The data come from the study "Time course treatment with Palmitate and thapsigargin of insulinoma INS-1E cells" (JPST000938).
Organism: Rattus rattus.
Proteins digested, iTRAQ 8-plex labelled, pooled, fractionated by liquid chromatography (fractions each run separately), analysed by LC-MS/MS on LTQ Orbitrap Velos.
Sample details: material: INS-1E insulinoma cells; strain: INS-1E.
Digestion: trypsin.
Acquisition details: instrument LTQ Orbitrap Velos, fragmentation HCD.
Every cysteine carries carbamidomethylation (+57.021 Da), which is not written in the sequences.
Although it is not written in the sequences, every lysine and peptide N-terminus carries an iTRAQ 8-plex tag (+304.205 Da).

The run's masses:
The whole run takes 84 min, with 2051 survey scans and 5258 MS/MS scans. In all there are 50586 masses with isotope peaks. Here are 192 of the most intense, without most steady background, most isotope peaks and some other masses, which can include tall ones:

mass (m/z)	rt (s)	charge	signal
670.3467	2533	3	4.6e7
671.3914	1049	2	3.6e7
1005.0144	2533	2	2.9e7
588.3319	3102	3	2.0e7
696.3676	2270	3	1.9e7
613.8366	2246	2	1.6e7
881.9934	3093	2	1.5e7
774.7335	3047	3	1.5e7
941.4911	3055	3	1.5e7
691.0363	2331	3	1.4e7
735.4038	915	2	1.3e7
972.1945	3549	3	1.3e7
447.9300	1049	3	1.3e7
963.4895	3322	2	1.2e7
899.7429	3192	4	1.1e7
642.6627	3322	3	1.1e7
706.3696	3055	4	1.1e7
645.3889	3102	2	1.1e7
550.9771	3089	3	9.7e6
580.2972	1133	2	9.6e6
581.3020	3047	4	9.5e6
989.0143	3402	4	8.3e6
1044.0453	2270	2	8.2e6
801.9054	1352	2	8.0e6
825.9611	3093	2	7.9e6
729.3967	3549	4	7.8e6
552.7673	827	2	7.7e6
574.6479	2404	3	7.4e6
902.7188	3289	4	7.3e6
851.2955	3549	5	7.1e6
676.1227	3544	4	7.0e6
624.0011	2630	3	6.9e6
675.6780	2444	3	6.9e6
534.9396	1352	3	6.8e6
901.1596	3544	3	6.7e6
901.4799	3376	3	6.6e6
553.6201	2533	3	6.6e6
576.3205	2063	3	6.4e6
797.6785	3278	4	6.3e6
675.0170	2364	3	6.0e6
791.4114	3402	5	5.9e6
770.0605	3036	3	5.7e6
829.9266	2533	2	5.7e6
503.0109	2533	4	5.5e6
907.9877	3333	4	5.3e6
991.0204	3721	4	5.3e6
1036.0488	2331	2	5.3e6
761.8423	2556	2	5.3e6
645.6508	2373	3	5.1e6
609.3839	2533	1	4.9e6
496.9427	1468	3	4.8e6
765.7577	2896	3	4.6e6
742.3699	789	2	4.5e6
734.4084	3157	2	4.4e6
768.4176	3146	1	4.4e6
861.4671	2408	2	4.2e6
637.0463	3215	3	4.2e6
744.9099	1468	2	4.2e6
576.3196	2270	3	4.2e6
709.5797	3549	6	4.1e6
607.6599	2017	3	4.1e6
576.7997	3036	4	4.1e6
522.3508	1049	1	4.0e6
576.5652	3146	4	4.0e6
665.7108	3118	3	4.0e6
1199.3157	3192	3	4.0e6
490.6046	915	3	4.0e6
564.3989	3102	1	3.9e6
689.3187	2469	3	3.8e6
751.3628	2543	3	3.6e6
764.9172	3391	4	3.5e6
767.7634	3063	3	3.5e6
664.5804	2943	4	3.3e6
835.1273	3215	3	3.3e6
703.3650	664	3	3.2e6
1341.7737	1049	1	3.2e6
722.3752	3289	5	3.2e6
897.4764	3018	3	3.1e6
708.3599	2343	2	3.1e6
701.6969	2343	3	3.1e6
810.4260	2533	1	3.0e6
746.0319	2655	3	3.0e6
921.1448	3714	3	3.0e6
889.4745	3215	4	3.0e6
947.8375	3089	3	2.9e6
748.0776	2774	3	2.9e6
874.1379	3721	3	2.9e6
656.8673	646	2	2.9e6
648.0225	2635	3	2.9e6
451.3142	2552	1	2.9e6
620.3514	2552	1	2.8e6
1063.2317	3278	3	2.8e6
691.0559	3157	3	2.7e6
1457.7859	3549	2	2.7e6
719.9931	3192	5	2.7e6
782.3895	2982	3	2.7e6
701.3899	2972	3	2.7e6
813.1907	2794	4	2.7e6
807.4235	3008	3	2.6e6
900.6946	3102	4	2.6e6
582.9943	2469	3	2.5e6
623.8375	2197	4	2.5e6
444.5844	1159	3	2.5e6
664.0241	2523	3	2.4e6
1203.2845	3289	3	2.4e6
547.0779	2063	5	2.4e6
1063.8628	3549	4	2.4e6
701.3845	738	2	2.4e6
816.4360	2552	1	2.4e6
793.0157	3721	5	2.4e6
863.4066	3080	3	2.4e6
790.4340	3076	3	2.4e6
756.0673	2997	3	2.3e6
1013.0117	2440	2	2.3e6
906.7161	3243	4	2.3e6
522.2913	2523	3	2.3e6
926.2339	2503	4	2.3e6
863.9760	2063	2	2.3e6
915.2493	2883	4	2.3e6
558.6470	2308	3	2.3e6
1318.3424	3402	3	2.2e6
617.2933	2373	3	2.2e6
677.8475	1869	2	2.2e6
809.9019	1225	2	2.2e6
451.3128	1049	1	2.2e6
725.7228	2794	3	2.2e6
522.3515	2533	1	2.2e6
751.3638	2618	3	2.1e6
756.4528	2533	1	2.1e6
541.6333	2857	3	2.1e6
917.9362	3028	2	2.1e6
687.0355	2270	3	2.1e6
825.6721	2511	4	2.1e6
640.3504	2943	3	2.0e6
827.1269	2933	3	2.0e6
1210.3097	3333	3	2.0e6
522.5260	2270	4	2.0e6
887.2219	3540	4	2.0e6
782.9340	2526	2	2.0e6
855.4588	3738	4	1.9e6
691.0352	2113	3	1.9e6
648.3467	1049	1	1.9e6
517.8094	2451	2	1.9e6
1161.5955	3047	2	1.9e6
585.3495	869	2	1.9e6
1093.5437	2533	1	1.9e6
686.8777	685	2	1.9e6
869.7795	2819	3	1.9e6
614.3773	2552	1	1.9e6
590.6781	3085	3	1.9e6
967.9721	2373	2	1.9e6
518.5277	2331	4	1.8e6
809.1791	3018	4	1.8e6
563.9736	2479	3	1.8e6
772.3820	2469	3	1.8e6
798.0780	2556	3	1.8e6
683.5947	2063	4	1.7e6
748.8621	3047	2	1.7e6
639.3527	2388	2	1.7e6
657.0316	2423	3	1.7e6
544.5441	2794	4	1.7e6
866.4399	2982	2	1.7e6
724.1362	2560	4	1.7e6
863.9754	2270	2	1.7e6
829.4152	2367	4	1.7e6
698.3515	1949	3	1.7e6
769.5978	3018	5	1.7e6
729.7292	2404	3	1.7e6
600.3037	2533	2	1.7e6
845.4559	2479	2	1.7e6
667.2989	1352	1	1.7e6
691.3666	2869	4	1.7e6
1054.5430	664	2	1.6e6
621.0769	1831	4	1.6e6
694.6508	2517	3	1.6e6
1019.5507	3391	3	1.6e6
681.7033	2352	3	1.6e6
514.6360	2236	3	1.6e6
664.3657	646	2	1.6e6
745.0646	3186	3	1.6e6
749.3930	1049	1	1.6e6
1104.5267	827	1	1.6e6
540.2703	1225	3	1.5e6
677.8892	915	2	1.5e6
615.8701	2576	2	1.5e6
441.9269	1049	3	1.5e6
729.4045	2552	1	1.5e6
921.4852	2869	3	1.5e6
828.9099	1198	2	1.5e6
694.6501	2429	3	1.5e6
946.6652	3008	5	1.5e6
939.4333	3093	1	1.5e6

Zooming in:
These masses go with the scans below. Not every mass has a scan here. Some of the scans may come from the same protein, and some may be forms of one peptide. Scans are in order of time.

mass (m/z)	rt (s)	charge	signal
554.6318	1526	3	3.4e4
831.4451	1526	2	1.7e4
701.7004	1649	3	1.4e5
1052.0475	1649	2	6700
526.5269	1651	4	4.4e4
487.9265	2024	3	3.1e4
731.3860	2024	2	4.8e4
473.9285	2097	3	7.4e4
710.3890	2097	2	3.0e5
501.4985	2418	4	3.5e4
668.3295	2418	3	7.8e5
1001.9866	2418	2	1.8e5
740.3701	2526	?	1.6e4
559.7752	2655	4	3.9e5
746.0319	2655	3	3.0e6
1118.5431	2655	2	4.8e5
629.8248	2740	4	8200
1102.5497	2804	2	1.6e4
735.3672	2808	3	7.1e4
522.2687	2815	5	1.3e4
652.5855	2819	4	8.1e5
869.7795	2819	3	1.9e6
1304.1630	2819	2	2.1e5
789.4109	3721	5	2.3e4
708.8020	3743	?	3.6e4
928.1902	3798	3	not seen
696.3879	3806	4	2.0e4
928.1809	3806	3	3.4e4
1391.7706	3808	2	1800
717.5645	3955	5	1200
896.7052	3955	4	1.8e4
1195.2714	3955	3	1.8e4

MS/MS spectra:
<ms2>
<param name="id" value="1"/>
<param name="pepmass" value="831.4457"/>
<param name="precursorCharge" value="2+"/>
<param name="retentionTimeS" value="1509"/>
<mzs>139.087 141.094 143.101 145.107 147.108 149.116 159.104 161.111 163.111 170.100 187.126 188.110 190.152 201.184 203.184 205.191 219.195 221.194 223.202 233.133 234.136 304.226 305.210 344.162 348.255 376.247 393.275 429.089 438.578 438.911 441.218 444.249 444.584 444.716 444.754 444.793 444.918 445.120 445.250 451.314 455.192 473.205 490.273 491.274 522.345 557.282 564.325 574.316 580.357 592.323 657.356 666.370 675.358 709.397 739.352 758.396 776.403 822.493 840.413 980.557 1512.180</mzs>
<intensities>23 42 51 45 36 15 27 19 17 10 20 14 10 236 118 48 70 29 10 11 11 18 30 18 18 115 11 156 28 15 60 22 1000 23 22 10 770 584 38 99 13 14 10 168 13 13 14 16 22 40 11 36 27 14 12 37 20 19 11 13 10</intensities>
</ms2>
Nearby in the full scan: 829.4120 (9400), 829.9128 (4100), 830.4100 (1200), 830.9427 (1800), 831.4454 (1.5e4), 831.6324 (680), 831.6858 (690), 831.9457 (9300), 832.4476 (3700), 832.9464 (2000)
Rank 1: ADTM[Oxidation]TLEEK - probable
Protein: Neuronal-specific septin-3 (Septin3, Q9WU34, Rattus norvegicus)
Peak labels: y1 at 451.314; y2 at 580.357; y3 at 709.397; y4 at 822.493; b1 at 376.247; b2 at 491.274; b3 at 592.323; b4 at 739.352; b5 at 840.413; b3-H2O at 574.316; b4-CH4SO at 675.358; b5-CH4SO at 776.403; a1 at 348.255; a3 at 564.325; whole tag at 305.210

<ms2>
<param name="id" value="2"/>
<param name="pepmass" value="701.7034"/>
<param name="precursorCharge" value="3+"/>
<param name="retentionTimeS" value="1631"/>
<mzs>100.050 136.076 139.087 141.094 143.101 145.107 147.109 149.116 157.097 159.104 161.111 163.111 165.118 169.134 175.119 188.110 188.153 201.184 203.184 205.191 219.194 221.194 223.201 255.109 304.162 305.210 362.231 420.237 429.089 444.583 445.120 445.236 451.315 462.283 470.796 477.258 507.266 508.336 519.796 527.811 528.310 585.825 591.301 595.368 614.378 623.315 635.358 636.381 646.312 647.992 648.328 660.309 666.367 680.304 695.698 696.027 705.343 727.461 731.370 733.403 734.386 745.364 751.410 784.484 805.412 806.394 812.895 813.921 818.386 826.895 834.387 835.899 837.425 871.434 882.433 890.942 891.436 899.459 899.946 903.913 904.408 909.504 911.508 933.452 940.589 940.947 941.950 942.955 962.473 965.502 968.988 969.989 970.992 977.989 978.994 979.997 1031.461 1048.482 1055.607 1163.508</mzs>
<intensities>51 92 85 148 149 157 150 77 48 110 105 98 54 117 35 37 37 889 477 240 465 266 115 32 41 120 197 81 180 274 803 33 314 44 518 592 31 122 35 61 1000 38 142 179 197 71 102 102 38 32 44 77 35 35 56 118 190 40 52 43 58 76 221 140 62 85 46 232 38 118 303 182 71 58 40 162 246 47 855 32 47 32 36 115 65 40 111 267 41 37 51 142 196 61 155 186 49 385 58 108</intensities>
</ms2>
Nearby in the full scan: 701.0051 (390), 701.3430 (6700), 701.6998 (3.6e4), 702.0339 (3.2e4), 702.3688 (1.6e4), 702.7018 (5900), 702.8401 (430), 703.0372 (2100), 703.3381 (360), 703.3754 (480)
Rank 1: GDNNEVDDRGLYK - secure
Protein: Signal peptidase complex catalytic subunit SEC11C (Sec11c, Q9WTR7, Rattus norvegicus)
Peak labels: y1 at 451.315; y2 at 614.378; y3 at 727.461; y4 at 784.484; y5 at 940.589; y5++ at 470.796; y6 at 1055.607; y6++ at 528.310; y7++ at 585.825; y8++ at 635.358; y11++ at 813.921; y12++ at 871.434; b1 at 362.231; b2 at 477.258; b3 at 591.301; b4 at 705.343; b5 at 834.387; b6 at 933.452; b7 at 1048.482; b8 at 1163.508; b9++ at 660.309; b11++ at 745.364; b12++ at 826.895; y5-NH3++ at 462.283; y6-NH3++ at 519.796; y11-NH3++ at 805.412; b7-NH3 at 1031.461; b10-NH3++ at 680.304; b12-NH3++ at 818.386; a5 at 806.394; parent-H2O+++ at 695.698; parent-NH3+++ at 696.027; Imm-Y at 136.076; whole tag at 305.210

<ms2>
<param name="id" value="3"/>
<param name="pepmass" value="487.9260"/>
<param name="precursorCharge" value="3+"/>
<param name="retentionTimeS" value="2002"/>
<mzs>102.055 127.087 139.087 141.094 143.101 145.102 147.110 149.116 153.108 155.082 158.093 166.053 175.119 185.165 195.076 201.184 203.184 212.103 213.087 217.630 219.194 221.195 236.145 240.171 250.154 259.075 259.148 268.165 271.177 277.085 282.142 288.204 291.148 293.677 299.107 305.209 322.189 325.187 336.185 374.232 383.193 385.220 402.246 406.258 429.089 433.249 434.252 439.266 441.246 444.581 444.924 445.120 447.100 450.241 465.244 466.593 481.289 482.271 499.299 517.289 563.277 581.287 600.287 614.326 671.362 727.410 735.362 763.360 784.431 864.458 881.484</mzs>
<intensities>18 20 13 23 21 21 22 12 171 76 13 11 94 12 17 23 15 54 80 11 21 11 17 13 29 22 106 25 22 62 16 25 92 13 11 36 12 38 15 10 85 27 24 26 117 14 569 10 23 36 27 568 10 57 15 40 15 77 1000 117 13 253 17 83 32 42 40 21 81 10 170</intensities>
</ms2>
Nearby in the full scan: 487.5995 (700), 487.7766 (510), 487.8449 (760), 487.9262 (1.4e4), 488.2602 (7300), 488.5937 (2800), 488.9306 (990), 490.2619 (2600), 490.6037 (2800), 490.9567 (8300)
Rank 1: EM[Oxidation]PGLDPNLR - secure
Protein: S1 RNA-binding domain-containing protein 1 (Srbd1, D4A9B0, Rattus norvegicus)
Peak labels: y1 at 175.119; y2 at 288.204; y3 at 402.246; y4 at 499.299; y4++ at 250.154; y5 at 614.326; y6 at 727.410; y7 at 784.431; y8 at 881.484; y8++ at 441.246; b1 at 434.252; b2 at 581.287; b4 at 735.362; y1-NH3 at 158.093; y2-NH3 at 271.177; y3-NH3 at 385.220; y4-H2O at 481.289; y4-NH3 at 482.271; y8-NH3 at 864.458; b2-CH4SO at 517.289; b2-H2O at 563.277; b4-CH4SO at 671.362; a1 at 406.258; parent-CH4SO+++ at 466.593; int PG-CO at 127.087; int PG at 155.082; int PN at 212.103; int DP at 213.087; int PGL at 268.165; int PNL at 325.187; int PGLD at 383.193; Imm-E at 102.055; whole tag at 305.209

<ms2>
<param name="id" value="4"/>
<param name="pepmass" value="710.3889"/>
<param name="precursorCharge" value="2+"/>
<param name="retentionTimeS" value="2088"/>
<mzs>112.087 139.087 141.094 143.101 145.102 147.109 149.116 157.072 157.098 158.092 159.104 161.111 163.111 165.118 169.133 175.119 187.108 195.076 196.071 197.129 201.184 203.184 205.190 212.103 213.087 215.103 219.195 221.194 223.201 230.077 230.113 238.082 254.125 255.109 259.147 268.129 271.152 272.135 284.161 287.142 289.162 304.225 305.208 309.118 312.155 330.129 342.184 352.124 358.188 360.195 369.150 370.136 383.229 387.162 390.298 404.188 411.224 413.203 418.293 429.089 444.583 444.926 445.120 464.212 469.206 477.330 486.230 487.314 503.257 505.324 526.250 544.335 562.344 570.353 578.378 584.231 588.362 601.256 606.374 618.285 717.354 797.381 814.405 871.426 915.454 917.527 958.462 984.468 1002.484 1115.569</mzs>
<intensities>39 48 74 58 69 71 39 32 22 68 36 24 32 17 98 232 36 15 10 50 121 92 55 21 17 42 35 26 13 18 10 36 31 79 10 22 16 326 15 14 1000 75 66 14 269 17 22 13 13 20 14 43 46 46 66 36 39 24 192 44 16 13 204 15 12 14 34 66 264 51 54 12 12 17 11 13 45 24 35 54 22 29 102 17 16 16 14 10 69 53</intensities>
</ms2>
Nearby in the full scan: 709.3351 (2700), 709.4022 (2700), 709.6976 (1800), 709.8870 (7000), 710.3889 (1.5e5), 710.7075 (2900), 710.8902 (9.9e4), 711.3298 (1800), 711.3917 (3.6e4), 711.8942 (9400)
Rank 1: ISTPVDVN[Deamidated]NR - secure
Protein: T-complex protein 1 subunit gamma (Cct3, Q6P502, Rattus norvegicus)
Peak labels: y1 at 175.119; y2 at 289.162; y3 at 404.188; y4 at 503.257; y5 at 618.285; y6 at 717.354; y7 at 814.405; y8 at 915.454; y9 at 1002.484; b1 at 418.293; b2 at 505.324; b3 at 606.374; b6 at 917.527; y1-NH3 at 158.092; y2-H2O at 271.152; y2-NH3 at 272.135; y3-NH3 at 387.162; y4-NH3 at 486.230; y5-NH3 at 601.256; y7-NH3 at 797.381; y9-H2O at 984.468; b2-H2O at 487.314; b3-H2O at 588.362; a1 at 390.298; a2 at 477.330; a3 at 578.378; int PV-CO at 169.133; int VD-CO at 187.108; int PV at 197.129; int VD at 215.103; int N[Deamidated]N at 230.077; int PVD at 312.155; int DVN[Deamidated] at 330.129; int PVDV at 411.224; int TPVD at 413.203; int PVDVN[Deamidated] at 526.250; Imm-R-NH3 at 112.087; whole tag at 305.208

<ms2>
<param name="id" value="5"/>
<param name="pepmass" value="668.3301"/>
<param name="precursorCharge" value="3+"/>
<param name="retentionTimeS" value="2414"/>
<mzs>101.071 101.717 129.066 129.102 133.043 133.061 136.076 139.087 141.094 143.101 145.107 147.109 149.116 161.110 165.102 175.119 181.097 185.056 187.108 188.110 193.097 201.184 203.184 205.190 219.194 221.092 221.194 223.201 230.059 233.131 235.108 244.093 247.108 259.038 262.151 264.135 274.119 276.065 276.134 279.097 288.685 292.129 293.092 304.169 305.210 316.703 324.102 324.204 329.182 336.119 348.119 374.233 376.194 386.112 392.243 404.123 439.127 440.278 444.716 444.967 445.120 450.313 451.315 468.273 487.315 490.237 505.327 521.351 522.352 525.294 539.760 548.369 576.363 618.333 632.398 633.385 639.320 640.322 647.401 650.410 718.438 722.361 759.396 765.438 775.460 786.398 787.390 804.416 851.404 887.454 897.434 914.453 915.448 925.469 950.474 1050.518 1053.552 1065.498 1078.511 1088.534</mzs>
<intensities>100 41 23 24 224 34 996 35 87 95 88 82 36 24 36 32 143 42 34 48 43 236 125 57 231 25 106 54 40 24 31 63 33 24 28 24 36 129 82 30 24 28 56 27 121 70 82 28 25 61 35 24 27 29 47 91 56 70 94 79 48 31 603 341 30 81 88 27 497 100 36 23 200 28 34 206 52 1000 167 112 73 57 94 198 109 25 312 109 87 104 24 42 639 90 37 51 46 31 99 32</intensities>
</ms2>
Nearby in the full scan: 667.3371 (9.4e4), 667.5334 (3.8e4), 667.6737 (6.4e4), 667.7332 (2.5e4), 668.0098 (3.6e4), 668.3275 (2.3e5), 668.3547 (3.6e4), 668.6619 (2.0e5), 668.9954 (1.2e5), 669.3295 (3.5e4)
Rank 1: YGDFQYCDQAK - secure
Protein: E3 ubiquitin-protein ligase (Ubr2, D5MTH0, Rattus norvegicus)
Peak labels: y1 at 451.315; y2 at 522.352; y3 at 650.410; y4 at 765.438; y5 at 925.469; y6 at 1088.534; b1 at 468.273; b2 at 525.294; b3 at 640.322; b4 at 787.390; b5 at 915.448; b6 at 1078.511; y2-NH3 at 505.327; y3-H2O at 632.398; y3-NH3 at 633.385; b5-H2O at 897.434; a1 at 440.278; a4 at 759.396; a5 at 887.454; a6 at 1050.518; int DQ at 244.093; int QY-CO at 264.135; int CD at 276.065; int FQ at 276.134; int QY at 292.129; int YC at 324.102; int CDQ at 404.123; int YCD at 439.127; Imm-Q at 101.071; Imm-C(cam) at 133.043; Imm-Y at 136.076; whole tag at 305.210

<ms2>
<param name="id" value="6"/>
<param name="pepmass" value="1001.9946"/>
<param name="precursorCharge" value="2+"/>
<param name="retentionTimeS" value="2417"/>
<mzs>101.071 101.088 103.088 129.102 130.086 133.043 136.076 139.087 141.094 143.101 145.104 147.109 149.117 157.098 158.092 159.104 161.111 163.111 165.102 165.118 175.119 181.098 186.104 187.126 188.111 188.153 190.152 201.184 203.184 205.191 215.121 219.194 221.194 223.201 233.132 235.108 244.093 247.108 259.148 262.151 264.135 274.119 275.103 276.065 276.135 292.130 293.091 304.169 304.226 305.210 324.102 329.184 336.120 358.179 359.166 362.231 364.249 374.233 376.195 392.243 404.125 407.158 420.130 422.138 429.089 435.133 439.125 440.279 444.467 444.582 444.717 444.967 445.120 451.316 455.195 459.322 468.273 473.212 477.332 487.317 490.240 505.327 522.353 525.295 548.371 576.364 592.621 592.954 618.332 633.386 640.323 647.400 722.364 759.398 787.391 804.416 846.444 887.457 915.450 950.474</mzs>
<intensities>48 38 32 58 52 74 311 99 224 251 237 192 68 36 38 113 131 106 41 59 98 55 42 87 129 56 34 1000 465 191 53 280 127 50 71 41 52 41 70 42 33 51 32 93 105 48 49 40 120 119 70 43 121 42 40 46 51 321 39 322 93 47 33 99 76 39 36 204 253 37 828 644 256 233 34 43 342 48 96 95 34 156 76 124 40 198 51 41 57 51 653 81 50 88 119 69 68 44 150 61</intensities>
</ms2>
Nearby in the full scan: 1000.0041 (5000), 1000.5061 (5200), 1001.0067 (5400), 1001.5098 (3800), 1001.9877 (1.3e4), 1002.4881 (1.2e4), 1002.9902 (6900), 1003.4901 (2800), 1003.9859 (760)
The same neutral mass as scan 5, in a different charge state and at about the same time. The peaks in common include scan 5's b1, b2, b3, b4, b5, y1 and y2.
Rank 1: YGDFQYCDQAK - secure
Protein: E3 ubiquitin-protein ligase (Ubr2, D5MTH0, Rattus norvegicus)
Peak labels: y1 at 451.316; y2 at 522.353; b1 at 468.273; b2 at 525.295; b3 at 640.323; b4 at 787.391; b5 at 915.450; y2-NH3 at 505.327; y3-NH3 at 633.386; a1 at 440.279; a4 at 759.398; a5 at 887.457; Imm-Q at 101.071; Imm-C(cam) at 133.043; Imm-Y at 136.076; whole tag at 305.210

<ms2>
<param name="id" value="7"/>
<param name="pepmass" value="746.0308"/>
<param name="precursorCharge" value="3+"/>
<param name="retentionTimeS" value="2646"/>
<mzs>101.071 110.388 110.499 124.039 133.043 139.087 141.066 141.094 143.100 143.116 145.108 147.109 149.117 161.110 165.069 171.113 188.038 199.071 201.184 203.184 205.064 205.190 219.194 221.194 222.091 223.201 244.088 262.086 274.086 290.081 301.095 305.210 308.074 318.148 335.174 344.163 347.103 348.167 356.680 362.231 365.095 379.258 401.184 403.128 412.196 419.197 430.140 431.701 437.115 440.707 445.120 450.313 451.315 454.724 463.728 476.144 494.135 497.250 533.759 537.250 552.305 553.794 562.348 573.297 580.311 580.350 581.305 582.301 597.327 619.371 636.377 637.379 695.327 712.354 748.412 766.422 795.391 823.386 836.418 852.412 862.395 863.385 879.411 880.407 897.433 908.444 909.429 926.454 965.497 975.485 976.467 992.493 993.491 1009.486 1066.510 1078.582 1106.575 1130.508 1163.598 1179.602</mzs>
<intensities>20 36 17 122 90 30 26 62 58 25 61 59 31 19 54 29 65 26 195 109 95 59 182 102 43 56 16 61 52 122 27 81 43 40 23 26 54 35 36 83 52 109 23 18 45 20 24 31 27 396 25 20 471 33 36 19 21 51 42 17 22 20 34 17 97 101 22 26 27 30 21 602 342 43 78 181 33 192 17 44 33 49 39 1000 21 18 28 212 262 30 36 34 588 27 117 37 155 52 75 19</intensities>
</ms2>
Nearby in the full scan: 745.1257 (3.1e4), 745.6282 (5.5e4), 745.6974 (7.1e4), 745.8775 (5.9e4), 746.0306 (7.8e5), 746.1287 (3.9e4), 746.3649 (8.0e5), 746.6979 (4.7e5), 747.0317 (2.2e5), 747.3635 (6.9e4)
Rank 1: GW[Dioxidation]DQGLLGM[Oxidation]CEGEK - probable
Protein: peptidylprolyl isomerase (Fkbp2, D3ZZR9, Rattus norvegicus)
Peak labels: y1 at 451.315; y3 at 637.379; y4 at 766.422; y5 at 926.454; y5++ at 463.728; y6++ at 537.250; y7 at 1130.508; b1 at 362.231; b3 at 695.327; b4 at 823.386; b5 at 880.407; b6 at 993.491; b7 at 1106.575; b8 at 1163.598; y2-H2O at 562.348; y3-H2O at 619.371; y4-H2O at 748.412; y5-H2O at 908.444; y5-NH3 at 909.429; y5-H2O++ at 454.724; y6-CH4SO at 1009.486; y7-CH4SO at 1066.510; y8-CH4SO at 1179.602; b5-H2O at 862.395; b5-NH3 at 863.385; b6-H2O at 975.485; b6-NH3 at 976.467; a2 at 552.305; a4 at 795.391; a5 at 852.412; a6 at 965.497; a7 at 1078.582; int GL-CO at 143.116; int GL at 171.113; int GM[Oxidation] at 205.064; int DQ at 244.088; int CE-CO at 262.086; int CE at 290.081; int M[Oxidation]C at 308.074; int LGM[Oxidation] at 318.148; int CEG at 347.103; int GM[Oxidation]C at 365.095; int M[Oxidation]CE at 437.115; int CEGE at 476.144; int GM[Oxidation]CE at 494.135; Imm-Q at 101.071; Imm-C(cam) at 133.043; whole tag at 305.210

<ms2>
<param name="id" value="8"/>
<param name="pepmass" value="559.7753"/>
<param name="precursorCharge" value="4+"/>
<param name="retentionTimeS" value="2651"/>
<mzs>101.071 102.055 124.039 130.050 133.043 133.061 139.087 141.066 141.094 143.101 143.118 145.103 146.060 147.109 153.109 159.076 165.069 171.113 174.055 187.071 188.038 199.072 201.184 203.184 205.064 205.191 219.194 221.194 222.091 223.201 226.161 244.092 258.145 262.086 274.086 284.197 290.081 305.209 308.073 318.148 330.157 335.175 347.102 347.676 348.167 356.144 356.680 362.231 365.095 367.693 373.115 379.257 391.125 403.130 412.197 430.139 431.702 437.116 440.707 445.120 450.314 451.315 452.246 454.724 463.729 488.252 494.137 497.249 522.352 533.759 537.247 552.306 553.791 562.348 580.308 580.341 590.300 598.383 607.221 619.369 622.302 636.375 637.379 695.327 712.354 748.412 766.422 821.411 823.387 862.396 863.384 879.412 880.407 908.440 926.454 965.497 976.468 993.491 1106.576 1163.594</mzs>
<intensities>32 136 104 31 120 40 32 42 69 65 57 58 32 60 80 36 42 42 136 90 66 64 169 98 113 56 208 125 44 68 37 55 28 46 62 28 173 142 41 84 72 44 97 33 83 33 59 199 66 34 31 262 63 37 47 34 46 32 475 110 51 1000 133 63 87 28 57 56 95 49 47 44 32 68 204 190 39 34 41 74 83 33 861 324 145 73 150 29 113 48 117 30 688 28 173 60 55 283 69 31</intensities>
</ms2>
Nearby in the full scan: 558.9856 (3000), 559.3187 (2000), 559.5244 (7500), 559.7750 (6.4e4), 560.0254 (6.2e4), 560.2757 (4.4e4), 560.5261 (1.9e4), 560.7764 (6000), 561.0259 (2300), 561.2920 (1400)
The same neutral mass as scan 7, in a different charge state and at about the same time. Shared peaks include that scan's b7, b8, y1, y3, y4, y5, y5++ and y6++.
Rank 1: GW[Dioxidation]DQGLLGM[Oxidation]CEGEK - probable
Protein: peptidylprolyl isomerase (Fkbp2, D3ZZR9, Rattus norvegicus)
Peak labels: y1 at 451.315; y1++ at 226.161; y3 at 637.379; y4 at 766.422; y5 at 926.454; y5++ at 463.729; y6++ at 537.247; y8++ at 622.302; b1 at 362.231; b2 at 580.308; b3 at 695.327; b4 at 823.387; b5 at 880.407; b6 at 993.491; b7 at 1106.576; b8 at 1163.594; y2-H2O at 562.348; y3-H2O at 619.369; y4-H2O at 748.412; y5-H2O at 908.440; y5-H2O++ at 454.724; y8-CH4SO++ at 590.300; b5-H2O at 862.396; b5-NH3 at 863.384; b6-NH3 at 976.468; a2 at 552.306; a6 at 965.497; int GL-CO at 143.118; int EG-CO at 159.076; int GL at 171.113; int EG at 187.071; int GM[Oxidation] at 205.064; int DQ at 244.092; int CE-CO at 262.086; int GLL at 284.197; int CE at 290.081; int M[Oxidation]C at 308.073; int LGM[Oxidation] at 318.148; int CEG at 347.102; int GM[Oxidation]C at 365.095; int M[Oxidation]CE at 437.116; int GM[Oxidation]CE at 494.137; Imm-Q at 101.071; Imm-E at 102.055; Imm-C(cam) at 133.043; whole tag at 305.209

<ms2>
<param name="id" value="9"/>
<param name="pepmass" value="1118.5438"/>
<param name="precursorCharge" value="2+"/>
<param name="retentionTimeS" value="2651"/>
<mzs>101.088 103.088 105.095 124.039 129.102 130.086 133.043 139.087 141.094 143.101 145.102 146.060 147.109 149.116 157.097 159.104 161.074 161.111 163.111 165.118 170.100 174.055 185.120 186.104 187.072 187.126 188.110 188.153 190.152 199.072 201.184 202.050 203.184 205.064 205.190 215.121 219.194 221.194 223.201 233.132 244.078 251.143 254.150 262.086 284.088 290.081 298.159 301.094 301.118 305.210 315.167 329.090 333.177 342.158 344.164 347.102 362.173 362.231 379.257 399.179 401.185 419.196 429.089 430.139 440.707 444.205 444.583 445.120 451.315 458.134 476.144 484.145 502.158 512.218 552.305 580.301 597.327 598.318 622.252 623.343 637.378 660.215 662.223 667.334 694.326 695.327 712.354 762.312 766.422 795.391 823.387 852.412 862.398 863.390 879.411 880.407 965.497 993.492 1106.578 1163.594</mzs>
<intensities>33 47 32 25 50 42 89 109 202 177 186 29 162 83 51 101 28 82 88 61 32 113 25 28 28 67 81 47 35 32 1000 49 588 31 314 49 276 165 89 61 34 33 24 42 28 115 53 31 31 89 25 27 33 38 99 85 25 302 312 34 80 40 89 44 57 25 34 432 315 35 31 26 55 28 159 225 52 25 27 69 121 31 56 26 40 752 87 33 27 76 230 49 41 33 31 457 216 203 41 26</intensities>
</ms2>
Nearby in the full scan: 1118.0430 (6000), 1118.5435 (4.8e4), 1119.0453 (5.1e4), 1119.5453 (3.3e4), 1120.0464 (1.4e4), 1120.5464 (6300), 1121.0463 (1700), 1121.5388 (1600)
The same neutral mass as scan 8, in a different charge state and at about the same time. Recurring here: that scan's b4, b5, b6, b7, b8, y1, y3 and y4.
Rank 1: GW[Dioxidation]DQGLLGM[Oxidation]CEGEK - probable
Protein: peptidylprolyl isomerase (Fkbp2, D3ZZR9, Rattus norvegicus)
Peak labels: y1 at 451.315; y3 at 637.378; y4 at 766.422; b1 at 362.231; b2 at 580.301; b3 at 695.327; b4 at 823.387; b5 at 880.407; b6 at 993.492; b7 at 1106.578; b8 at 1163.594; b5-H2O at 862.398; a2 at 552.305; a3 at 667.334; a4 at 795.391; a5 at 852.412; a6 at 965.497; int DQG at 301.118; int CEG-H2O at 329.090; int CEG at 347.102; int CEGE at 476.144; Imm-C(cam) at 133.043; whole tag at 305.210; b5-H2O isotope at 863.390

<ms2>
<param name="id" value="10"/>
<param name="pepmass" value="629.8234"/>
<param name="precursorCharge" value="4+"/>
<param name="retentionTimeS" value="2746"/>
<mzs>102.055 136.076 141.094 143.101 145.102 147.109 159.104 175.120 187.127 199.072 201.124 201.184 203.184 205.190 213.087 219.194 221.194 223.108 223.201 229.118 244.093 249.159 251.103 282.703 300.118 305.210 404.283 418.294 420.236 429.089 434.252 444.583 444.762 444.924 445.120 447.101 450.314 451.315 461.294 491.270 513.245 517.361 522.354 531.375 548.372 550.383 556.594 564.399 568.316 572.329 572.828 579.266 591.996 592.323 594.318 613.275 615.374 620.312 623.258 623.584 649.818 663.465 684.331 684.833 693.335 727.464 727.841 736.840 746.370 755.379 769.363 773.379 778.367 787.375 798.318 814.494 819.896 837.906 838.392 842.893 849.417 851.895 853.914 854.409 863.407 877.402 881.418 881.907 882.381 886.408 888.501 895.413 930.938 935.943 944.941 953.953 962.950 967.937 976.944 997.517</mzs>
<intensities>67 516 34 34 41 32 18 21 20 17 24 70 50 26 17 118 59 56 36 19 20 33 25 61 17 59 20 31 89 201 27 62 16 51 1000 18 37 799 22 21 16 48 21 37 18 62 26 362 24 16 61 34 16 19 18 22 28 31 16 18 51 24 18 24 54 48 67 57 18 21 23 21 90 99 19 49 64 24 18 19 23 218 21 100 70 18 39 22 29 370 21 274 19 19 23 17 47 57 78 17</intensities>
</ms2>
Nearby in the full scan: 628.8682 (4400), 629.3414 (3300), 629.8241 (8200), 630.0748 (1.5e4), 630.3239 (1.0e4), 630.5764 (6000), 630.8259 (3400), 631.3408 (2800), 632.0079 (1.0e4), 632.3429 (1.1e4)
Rank 1: DAEM[Oxidation]DRIFSSTESYLK - secure
Protein: Nuclear cap-binding protein subunit 1 (Ncbp1, Q56A27, Rattus norvegicus)
Peak labels: y1 at 451.315; y2 at 564.399; y2++ at 282.703; y3 at 727.464; y4 at 814.494; b1 at 420.236; b2 at 491.270; b3 at 620.312; b5 at 882.381; b8++ at 649.818; b9++ at 693.335; b10++ at 736.840; b11++ at 787.375; b12++ at 851.895; b13++ at 895.413; b14++ at 976.944; b9-H2O++ at 684.331; b10-H2O++ at 727.841; b11-H2O++ at 778.367; b12-H2O++ at 842.893; b13-H2O++ at 886.408; b14-H2O++ at 967.937; a3 at 592.323; int SY-CO at 223.108; int SY at 251.103; Imm-E at 102.055; Imm-Y at 136.076; whole tag at 305.210; b9-H2O++ isotope at 684.833

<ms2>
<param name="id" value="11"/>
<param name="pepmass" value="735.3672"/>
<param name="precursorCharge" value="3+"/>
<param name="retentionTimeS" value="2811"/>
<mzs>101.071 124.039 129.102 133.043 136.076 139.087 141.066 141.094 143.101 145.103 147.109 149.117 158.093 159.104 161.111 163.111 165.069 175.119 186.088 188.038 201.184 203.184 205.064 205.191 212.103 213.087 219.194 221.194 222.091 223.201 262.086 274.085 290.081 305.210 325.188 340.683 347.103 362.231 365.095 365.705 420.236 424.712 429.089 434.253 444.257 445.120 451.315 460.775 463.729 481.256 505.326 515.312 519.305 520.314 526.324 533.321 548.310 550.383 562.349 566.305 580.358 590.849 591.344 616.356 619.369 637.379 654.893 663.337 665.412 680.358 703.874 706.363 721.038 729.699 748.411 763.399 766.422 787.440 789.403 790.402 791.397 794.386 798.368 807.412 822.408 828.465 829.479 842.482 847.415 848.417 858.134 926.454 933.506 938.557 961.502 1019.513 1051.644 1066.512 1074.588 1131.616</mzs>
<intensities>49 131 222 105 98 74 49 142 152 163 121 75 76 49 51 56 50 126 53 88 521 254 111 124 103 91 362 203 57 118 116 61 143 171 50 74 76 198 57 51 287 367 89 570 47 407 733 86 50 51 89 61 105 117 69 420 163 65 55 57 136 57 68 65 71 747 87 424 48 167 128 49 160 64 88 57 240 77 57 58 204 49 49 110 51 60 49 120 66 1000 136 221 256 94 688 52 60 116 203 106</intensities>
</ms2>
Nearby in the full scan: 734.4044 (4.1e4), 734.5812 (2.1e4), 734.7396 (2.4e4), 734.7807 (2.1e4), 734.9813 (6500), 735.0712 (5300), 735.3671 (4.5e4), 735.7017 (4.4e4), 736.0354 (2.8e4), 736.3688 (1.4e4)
Against scan 7, this peptide measures about 31.99 Da lighter. Recurring here: that scan's b1, y1, y3, y4, y5 and y5++. Shifted by that mass: scan 7's b3 to 663.337, b4 to 791.397, b5 to 848.417, b6 to 961.502, b7 to 1074.588.
Rank 1: GWDQGLLGM[Oxidation]CEGEK - secure
Protein: peptidylprolyl isomerase (Fkbp2, D3ZZR9, Rattus norvegicus)
Peak labels: y1 at 451.315; y2 at 580.358; y3 at 637.379; y4 at 766.422; y5 at 926.454; y5++ at 463.729; b1 at 362.231; b2 at 548.310; b3 at 663.337; b4 at 791.397; b5 at 848.417; b6 at 961.502; b7 at 1074.588; b8 at 1131.616; y2-H2O at 562.349; y3-H2O at 619.369; y4-H2O at 748.411; y7-CH4SO at 1066.512; a2 at 520.314; a4 at 763.399; a6 at 933.506; parent-NH3+++ at 729.699; int CEG at 347.103; int GM[Oxidation]C at 365.095; Imm-Q at 101.071; Imm-C(cam) at 133.043; whole tag at 305.210

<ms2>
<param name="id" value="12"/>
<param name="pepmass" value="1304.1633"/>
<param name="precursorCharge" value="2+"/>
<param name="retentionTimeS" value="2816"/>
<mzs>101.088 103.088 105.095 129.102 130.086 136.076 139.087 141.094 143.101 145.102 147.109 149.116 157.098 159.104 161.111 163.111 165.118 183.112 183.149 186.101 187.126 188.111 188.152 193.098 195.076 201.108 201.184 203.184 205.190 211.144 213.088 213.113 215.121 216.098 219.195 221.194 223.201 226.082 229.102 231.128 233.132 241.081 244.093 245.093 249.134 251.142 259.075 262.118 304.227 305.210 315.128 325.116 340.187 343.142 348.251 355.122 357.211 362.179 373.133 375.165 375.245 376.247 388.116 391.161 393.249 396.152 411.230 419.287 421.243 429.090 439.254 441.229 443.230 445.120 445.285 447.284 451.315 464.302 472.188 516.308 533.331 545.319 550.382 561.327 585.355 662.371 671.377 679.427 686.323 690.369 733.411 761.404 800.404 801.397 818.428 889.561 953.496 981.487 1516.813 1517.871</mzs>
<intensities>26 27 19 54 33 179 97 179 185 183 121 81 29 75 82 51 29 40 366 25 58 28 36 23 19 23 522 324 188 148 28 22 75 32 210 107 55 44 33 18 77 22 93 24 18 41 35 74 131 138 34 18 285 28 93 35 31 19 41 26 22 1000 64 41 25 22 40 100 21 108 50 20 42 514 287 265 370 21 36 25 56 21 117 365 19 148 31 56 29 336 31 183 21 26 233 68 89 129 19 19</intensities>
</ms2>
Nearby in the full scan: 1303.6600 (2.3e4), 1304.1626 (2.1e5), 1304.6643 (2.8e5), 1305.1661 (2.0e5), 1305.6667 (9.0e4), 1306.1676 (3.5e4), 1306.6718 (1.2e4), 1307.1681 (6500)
Rank 1: AANEAGYFNEEM[Oxidation]APIEVK - secure
Protein: 3-ketoacyl-CoA thiolase, mitochondrial (Acaa2, P13437, Rattus norvegicus)
Peak labels: y1 at 451.315; y2 at 550.382; y3 at 679.427; y5 at 889.561; b1 at 376.247; b2 at 447.284; b3 at 561.327; b4 at 690.369; b5 at 761.404; b6 at 818.428; b7 at 981.487; b6-NH3 at 801.397; a1 at 348.251; a2 at 419.287; a3 at 533.331; a4 at 662.371; a5 at 733.411; a7 at 953.496; int ANE at 315.128; int PIE at 340.187; int NEE-H2O at 355.122; int NEE at 373.133; int FNE at 391.161; int PIEV at 439.254; Imm-Y at 136.076; whole tag at 305.210

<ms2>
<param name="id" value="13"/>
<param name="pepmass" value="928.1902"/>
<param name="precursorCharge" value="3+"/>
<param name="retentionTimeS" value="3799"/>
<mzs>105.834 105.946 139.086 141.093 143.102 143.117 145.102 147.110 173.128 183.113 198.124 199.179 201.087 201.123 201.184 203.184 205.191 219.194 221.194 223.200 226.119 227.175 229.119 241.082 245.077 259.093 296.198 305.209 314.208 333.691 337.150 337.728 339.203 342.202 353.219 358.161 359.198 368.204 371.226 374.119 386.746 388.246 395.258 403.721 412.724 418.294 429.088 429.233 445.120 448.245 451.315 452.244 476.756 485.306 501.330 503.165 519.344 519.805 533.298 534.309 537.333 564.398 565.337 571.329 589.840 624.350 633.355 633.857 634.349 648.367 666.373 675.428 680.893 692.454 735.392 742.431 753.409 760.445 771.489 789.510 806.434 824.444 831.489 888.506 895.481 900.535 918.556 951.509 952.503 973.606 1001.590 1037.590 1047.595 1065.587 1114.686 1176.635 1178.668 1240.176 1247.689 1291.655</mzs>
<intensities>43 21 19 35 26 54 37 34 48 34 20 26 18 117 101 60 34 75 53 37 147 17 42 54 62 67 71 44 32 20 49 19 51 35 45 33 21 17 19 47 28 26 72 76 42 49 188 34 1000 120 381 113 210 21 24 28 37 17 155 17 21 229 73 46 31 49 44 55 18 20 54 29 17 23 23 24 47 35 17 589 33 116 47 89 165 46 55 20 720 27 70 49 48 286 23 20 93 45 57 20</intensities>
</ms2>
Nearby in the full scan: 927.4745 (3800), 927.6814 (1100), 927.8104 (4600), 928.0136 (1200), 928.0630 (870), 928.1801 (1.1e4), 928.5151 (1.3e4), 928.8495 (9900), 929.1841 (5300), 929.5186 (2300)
Rank 1: M[Oxidation]ITSAAGIISLLDEEEPQLK - probable
Protein: 26S proteasome non-ATPase regulatory subunit 1 (Psmd1, O88761, Rattus norvegicus)
Peak labels: y1 at 451.315; y2 at 564.398; y3 at 692.454; y4 at 789.510; y4++ at 395.258; y5 at 918.556; y6 at 1047.595; y7 at 1176.635; y8 at 1291.655; b1 at 452.244; b3 at 666.373; b4 at 753.409; b5 at 824.444; b6 at 895.481; b7 at 952.503; b8 at 1065.587; b9 at 1178.668; y3-NH3 at 675.428; y4-H2O at 771.489; y4-NH3++ at 386.746; y5-H2O at 900.535; b2-CH4SO at 501.330; b3-H2O at 648.367; b4-H2O at 735.392; b5-CH4SO at 760.445; b5-H2O at 806.434; b6-CH4SO at 831.489; b7-CH4SO at 888.506; b8-CH4SO at 1001.590; b9-CH4SO at 1114.686; b10-H2O at 1247.689; a2 at 537.333; a8 at 1037.590; int IS-CO at 173.128; int IS-H2O at 183.113; int PQ-CO at 198.124; int II-CO at 199.179; int IS at 201.123; int PQ at 226.119; int II at 227.175; int LD at 229.119; int EE-H2O at 241.082; int DE at 245.077; int EE at 259.093; int IIS-H2O at 296.198; int IIS at 314.208; int PQL at 339.203; int LLD at 342.202; int LDE at 358.161; int GIIS at 371.226; int DEE at 374.119; int SLLD at 429.233; int DEEE at 503.165; whole tag at 305.209

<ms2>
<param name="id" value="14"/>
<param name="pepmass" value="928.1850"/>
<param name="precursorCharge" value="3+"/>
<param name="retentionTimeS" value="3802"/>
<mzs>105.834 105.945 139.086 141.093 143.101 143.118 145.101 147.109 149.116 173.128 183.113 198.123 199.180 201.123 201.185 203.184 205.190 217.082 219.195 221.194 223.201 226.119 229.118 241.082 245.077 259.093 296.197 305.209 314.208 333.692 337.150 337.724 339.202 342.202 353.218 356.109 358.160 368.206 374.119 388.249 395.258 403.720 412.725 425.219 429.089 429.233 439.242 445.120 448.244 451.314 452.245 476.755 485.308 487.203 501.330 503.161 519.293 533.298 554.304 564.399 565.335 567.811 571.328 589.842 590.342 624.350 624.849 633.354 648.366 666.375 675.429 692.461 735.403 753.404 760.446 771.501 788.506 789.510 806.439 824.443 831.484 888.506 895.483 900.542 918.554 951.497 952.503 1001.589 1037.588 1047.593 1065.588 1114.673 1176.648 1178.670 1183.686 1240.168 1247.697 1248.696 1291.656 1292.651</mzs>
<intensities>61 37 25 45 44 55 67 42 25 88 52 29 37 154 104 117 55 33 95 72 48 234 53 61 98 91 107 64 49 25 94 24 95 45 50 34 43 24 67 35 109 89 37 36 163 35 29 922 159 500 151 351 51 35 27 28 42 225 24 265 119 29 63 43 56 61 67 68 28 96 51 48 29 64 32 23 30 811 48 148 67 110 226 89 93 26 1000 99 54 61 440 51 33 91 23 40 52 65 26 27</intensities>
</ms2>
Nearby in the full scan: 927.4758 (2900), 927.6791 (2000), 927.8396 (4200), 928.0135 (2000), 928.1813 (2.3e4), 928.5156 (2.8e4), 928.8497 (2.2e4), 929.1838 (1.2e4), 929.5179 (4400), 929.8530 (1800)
The same precursor as scan 13 and at about the same time. The peaks in common include that scan's y2, y3, y4, y4++, y5, y6, y7 and y8.
Rank 1: M[Oxidation]ITSAAGIISLLDEEEPQLK - secure
Protein: 26S proteasome non-ATPase regulatory subunit 1 (Psmd1, O88761, Rattus norvegicus)
Peak labels: y1 at 451.314; y2 at 564.399; y3 at 692.461; y4 at 789.510; y4++ at 395.258; y5 at 918.554; y6 at 1047.593; y7 at 1176.648; y8 at 1291.656; b1 at 452.245; b2 at 565.335; b3 at 666.375; b4 at 753.404; b5 at 824.443; b6 at 895.483; b7 at 952.503; b8 at 1065.588; b9 at 1178.670; y3-NH3 at 675.429; y4-H2O at 771.501; y5-H2O at 900.542; b2-CH4SO at 501.330; b3-H2O at 648.366; b4-H2O at 735.403; b5-CH4SO at 760.446; b5-H2O at 806.439; b6-CH4SO at 831.484; b7-CH4SO at 888.506; b8-CH4SO at 1001.589; b9-CH4SO at 1114.673; b10-H2O at 1247.697; a8 at 1037.588; int IS-CO at 173.128; int IS-H2O at 183.113; int PQ-CO at 198.123; int IS at 201.123; int DE-CO at 217.082; int PQ at 226.119; int LD at 229.118; int EE-H2O at 241.082; int DE at 245.077; int EE at 259.093; int IIS-H2O at 296.197; int IIS at 314.208; int PQL at 339.202; int LLD at 342.202; int DEE-H2O at 356.109; int LDE at 358.160; int DEE at 374.119; int SLLD at 429.233; int LDEE at 487.203; int DEEE at 503.161; whole tag at 305.209; b10-H2O isotope at 1248.696; y8 isotope at 1292.651

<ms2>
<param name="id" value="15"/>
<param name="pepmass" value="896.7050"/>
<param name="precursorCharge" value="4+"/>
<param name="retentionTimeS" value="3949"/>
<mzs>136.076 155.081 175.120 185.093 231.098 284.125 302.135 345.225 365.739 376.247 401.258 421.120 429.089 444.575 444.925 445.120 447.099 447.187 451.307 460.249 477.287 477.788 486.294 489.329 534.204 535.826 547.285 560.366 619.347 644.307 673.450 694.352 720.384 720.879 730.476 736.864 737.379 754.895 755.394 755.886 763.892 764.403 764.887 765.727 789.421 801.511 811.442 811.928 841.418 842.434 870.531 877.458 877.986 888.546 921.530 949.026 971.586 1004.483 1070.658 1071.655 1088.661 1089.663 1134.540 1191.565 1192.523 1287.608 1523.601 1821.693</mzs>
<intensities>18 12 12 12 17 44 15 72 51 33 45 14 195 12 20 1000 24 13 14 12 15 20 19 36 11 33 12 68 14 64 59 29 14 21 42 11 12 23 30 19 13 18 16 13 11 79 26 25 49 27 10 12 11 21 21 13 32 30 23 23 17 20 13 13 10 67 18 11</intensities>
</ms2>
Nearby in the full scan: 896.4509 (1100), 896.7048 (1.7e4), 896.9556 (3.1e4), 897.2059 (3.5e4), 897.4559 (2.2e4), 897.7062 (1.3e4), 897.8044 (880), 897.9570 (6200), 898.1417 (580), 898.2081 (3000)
Rank 1: ALALGASTVM[Oxidation]M[Oxidation]GSLLAATTEAPGEYFFSDGIR - secure
Protein: Inosine-5'-monophosphate dehydrogenase 2 (Impdh2, E9PU28, Rattus norvegicus)
Peak labels: y1 at 175.120; y3 at 345.225; y4 at 460.249; y5 at 547.285; y6 at 694.352; y7 at 841.418; y8 at 1004.483; y11 at 1287.608; y11++ at 644.307; b1 at 376.247; b2 at 489.329; b3 at 560.366; b4 at 673.450; b5 at 730.476; b6 at 801.511; b7 at 888.546; b9 at 1088.661; b7-H2O at 870.531; b8-H2O at 971.586; b9-H2O at 1070.658; int PGE at 284.125; int TEA at 302.135; int PGEY at 447.187; Imm-Y at 136.076; y7 isotope at 842.434; b9-H2O isotope at 1071.655; b9 isotope at 1089.663

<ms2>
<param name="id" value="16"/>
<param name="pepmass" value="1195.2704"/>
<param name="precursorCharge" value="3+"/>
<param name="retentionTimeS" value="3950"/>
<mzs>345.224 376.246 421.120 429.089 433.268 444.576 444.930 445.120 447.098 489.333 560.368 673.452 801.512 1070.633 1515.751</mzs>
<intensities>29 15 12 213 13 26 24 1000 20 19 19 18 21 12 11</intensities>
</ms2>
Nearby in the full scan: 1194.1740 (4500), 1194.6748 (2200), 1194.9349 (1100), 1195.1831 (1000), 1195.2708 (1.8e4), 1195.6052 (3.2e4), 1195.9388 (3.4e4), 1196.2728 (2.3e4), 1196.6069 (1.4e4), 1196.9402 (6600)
Same neutral mass as scan 15, in a different charge state and at about the same time. Shared peaks include that scan's b1, b2, b3, b4, b6 and y3.
Rank 1: ALALGASTVM[Oxidation]M[Oxidation]GSLLAATTEAPGEYFFSDGIR - uncertain
Protein: Inosine-5'-monophosphate dehydrogenase 2 (Impdh2, E9PU28, Rattus norvegicus), if the peptide is right
Peak labels: y3 at 345.224; b1 at 376.246; b2 at 489.333; b3 at 560.368; b4 at 673.452; b6 at 801.512

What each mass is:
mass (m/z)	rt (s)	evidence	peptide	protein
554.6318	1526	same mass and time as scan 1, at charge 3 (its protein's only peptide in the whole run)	ADTM[Oxidation]TLEEK	Septin3 (rests on one peptide)
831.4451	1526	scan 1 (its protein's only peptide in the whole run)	ADTM[Oxidation]TLEEK	Septin3 (rests on one peptide)
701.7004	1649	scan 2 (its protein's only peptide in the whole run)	GDNNEVDDRGLYK	Sec11c (rests on one peptide)
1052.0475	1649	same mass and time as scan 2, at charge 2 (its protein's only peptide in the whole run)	GDNNEVDDRGLYK	Sec11c (rests on one peptide)
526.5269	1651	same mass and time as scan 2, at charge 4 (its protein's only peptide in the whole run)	GDNNEVDDRGLYK	Sec11c (rests on one peptide)
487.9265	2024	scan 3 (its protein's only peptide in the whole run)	EM[Oxidation]PGLDPNLR	Srbd1 (rests on one peptide)
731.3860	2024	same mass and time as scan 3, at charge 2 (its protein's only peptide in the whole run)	EM[Oxidation]PGLDPNLR	Srbd1 (rests on one peptide)
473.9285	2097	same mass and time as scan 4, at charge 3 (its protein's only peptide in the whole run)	ISTPVDVN[Deamidated]NR	Cct3 (rests on one peptide)
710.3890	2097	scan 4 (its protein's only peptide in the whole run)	ISTPVDVN[Deamidated]NR	Cct3 (rests on one peptide)
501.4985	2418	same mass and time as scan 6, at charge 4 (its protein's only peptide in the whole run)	YGDFQYCDQAK	Ubr2 (rests on one peptide)
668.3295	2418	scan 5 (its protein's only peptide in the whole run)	YGDFQYCDQAK	Ubr2 (rests on one peptide)
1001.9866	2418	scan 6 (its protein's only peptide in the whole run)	YGDFQYCDQAK	Ubr2 (rests on one peptide)
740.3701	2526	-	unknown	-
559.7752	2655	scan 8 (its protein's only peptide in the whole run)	GW[Dioxidation]DQGLLGM[Oxidation]CEGEK	Fkbp2 (rests on one peptide)
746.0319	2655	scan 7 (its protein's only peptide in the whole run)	GW[Dioxidation]DQGLLGM[Oxidation]CEGEK	Fkbp2 (rests on one peptide)
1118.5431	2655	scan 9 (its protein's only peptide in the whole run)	GW[Dioxidation]DQGLLGM[Oxidation]CEGEK	Fkbp2 (rests on one peptide)
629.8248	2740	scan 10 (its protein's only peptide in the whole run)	DAEM[Oxidation]DRIFSSTESYLK	Ncbp1 (rests on one peptide)
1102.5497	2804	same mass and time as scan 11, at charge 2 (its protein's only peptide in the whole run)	GWDQGLLGM[Oxidation]CEGEK	Fkbp2 (rests on one peptide)
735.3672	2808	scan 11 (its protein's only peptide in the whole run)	GWDQGLLGM[Oxidation]CEGEK	Fkbp2 (rests on one peptide)
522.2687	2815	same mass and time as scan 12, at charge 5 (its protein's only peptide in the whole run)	AANEAGYFNEEM[Oxidation]APIEVK	Acaa2 (rests on one peptide)
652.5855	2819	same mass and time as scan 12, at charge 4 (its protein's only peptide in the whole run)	AANEAGYFNEEM[Oxidation]APIEVK	Acaa2 (rests on one peptide)
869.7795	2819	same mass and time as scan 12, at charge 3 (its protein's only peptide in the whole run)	AANEAGYFNEEM[Oxidation]APIEVK	Acaa2 (rests on one peptide)
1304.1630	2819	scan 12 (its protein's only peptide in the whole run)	AANEAGYFNEEM[Oxidation]APIEVK	Acaa2 (rests on one peptide)
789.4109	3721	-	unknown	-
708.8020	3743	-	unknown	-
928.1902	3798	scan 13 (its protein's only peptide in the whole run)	M[Oxidation]ITSAAGIISLLDEEEPQLK	Psmd1 (rests on one peptide)
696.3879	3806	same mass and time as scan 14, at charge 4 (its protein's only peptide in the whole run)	M[Oxidation]ITSAAGIISLLDEEEPQLK	Psmd1 (rests on one peptide)
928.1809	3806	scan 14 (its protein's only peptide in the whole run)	M[Oxidation]ITSAAGIISLLDEEEPQLK	Psmd1 (rests on one peptide)
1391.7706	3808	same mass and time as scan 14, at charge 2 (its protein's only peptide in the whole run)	M[Oxidation]ITSAAGIISLLDEEEPQLK	Psmd1 (rests on one peptide)
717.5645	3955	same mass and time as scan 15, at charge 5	ALALGASTVM[Oxidation]M[Oxidation]GSLLAATTEAPGEYFFSDGIR	Impdh2
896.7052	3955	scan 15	ALALGASTVM[Oxidation]M[Oxidation]GSLLAATTEAPGEYFFSDGIR	Impdh2
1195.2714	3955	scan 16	ALALGASTVM[Oxidation]M[Oxidation]GSLLAATTEAPGEYFFSDGIR (uncertain)	Impdh2, if the peptide is right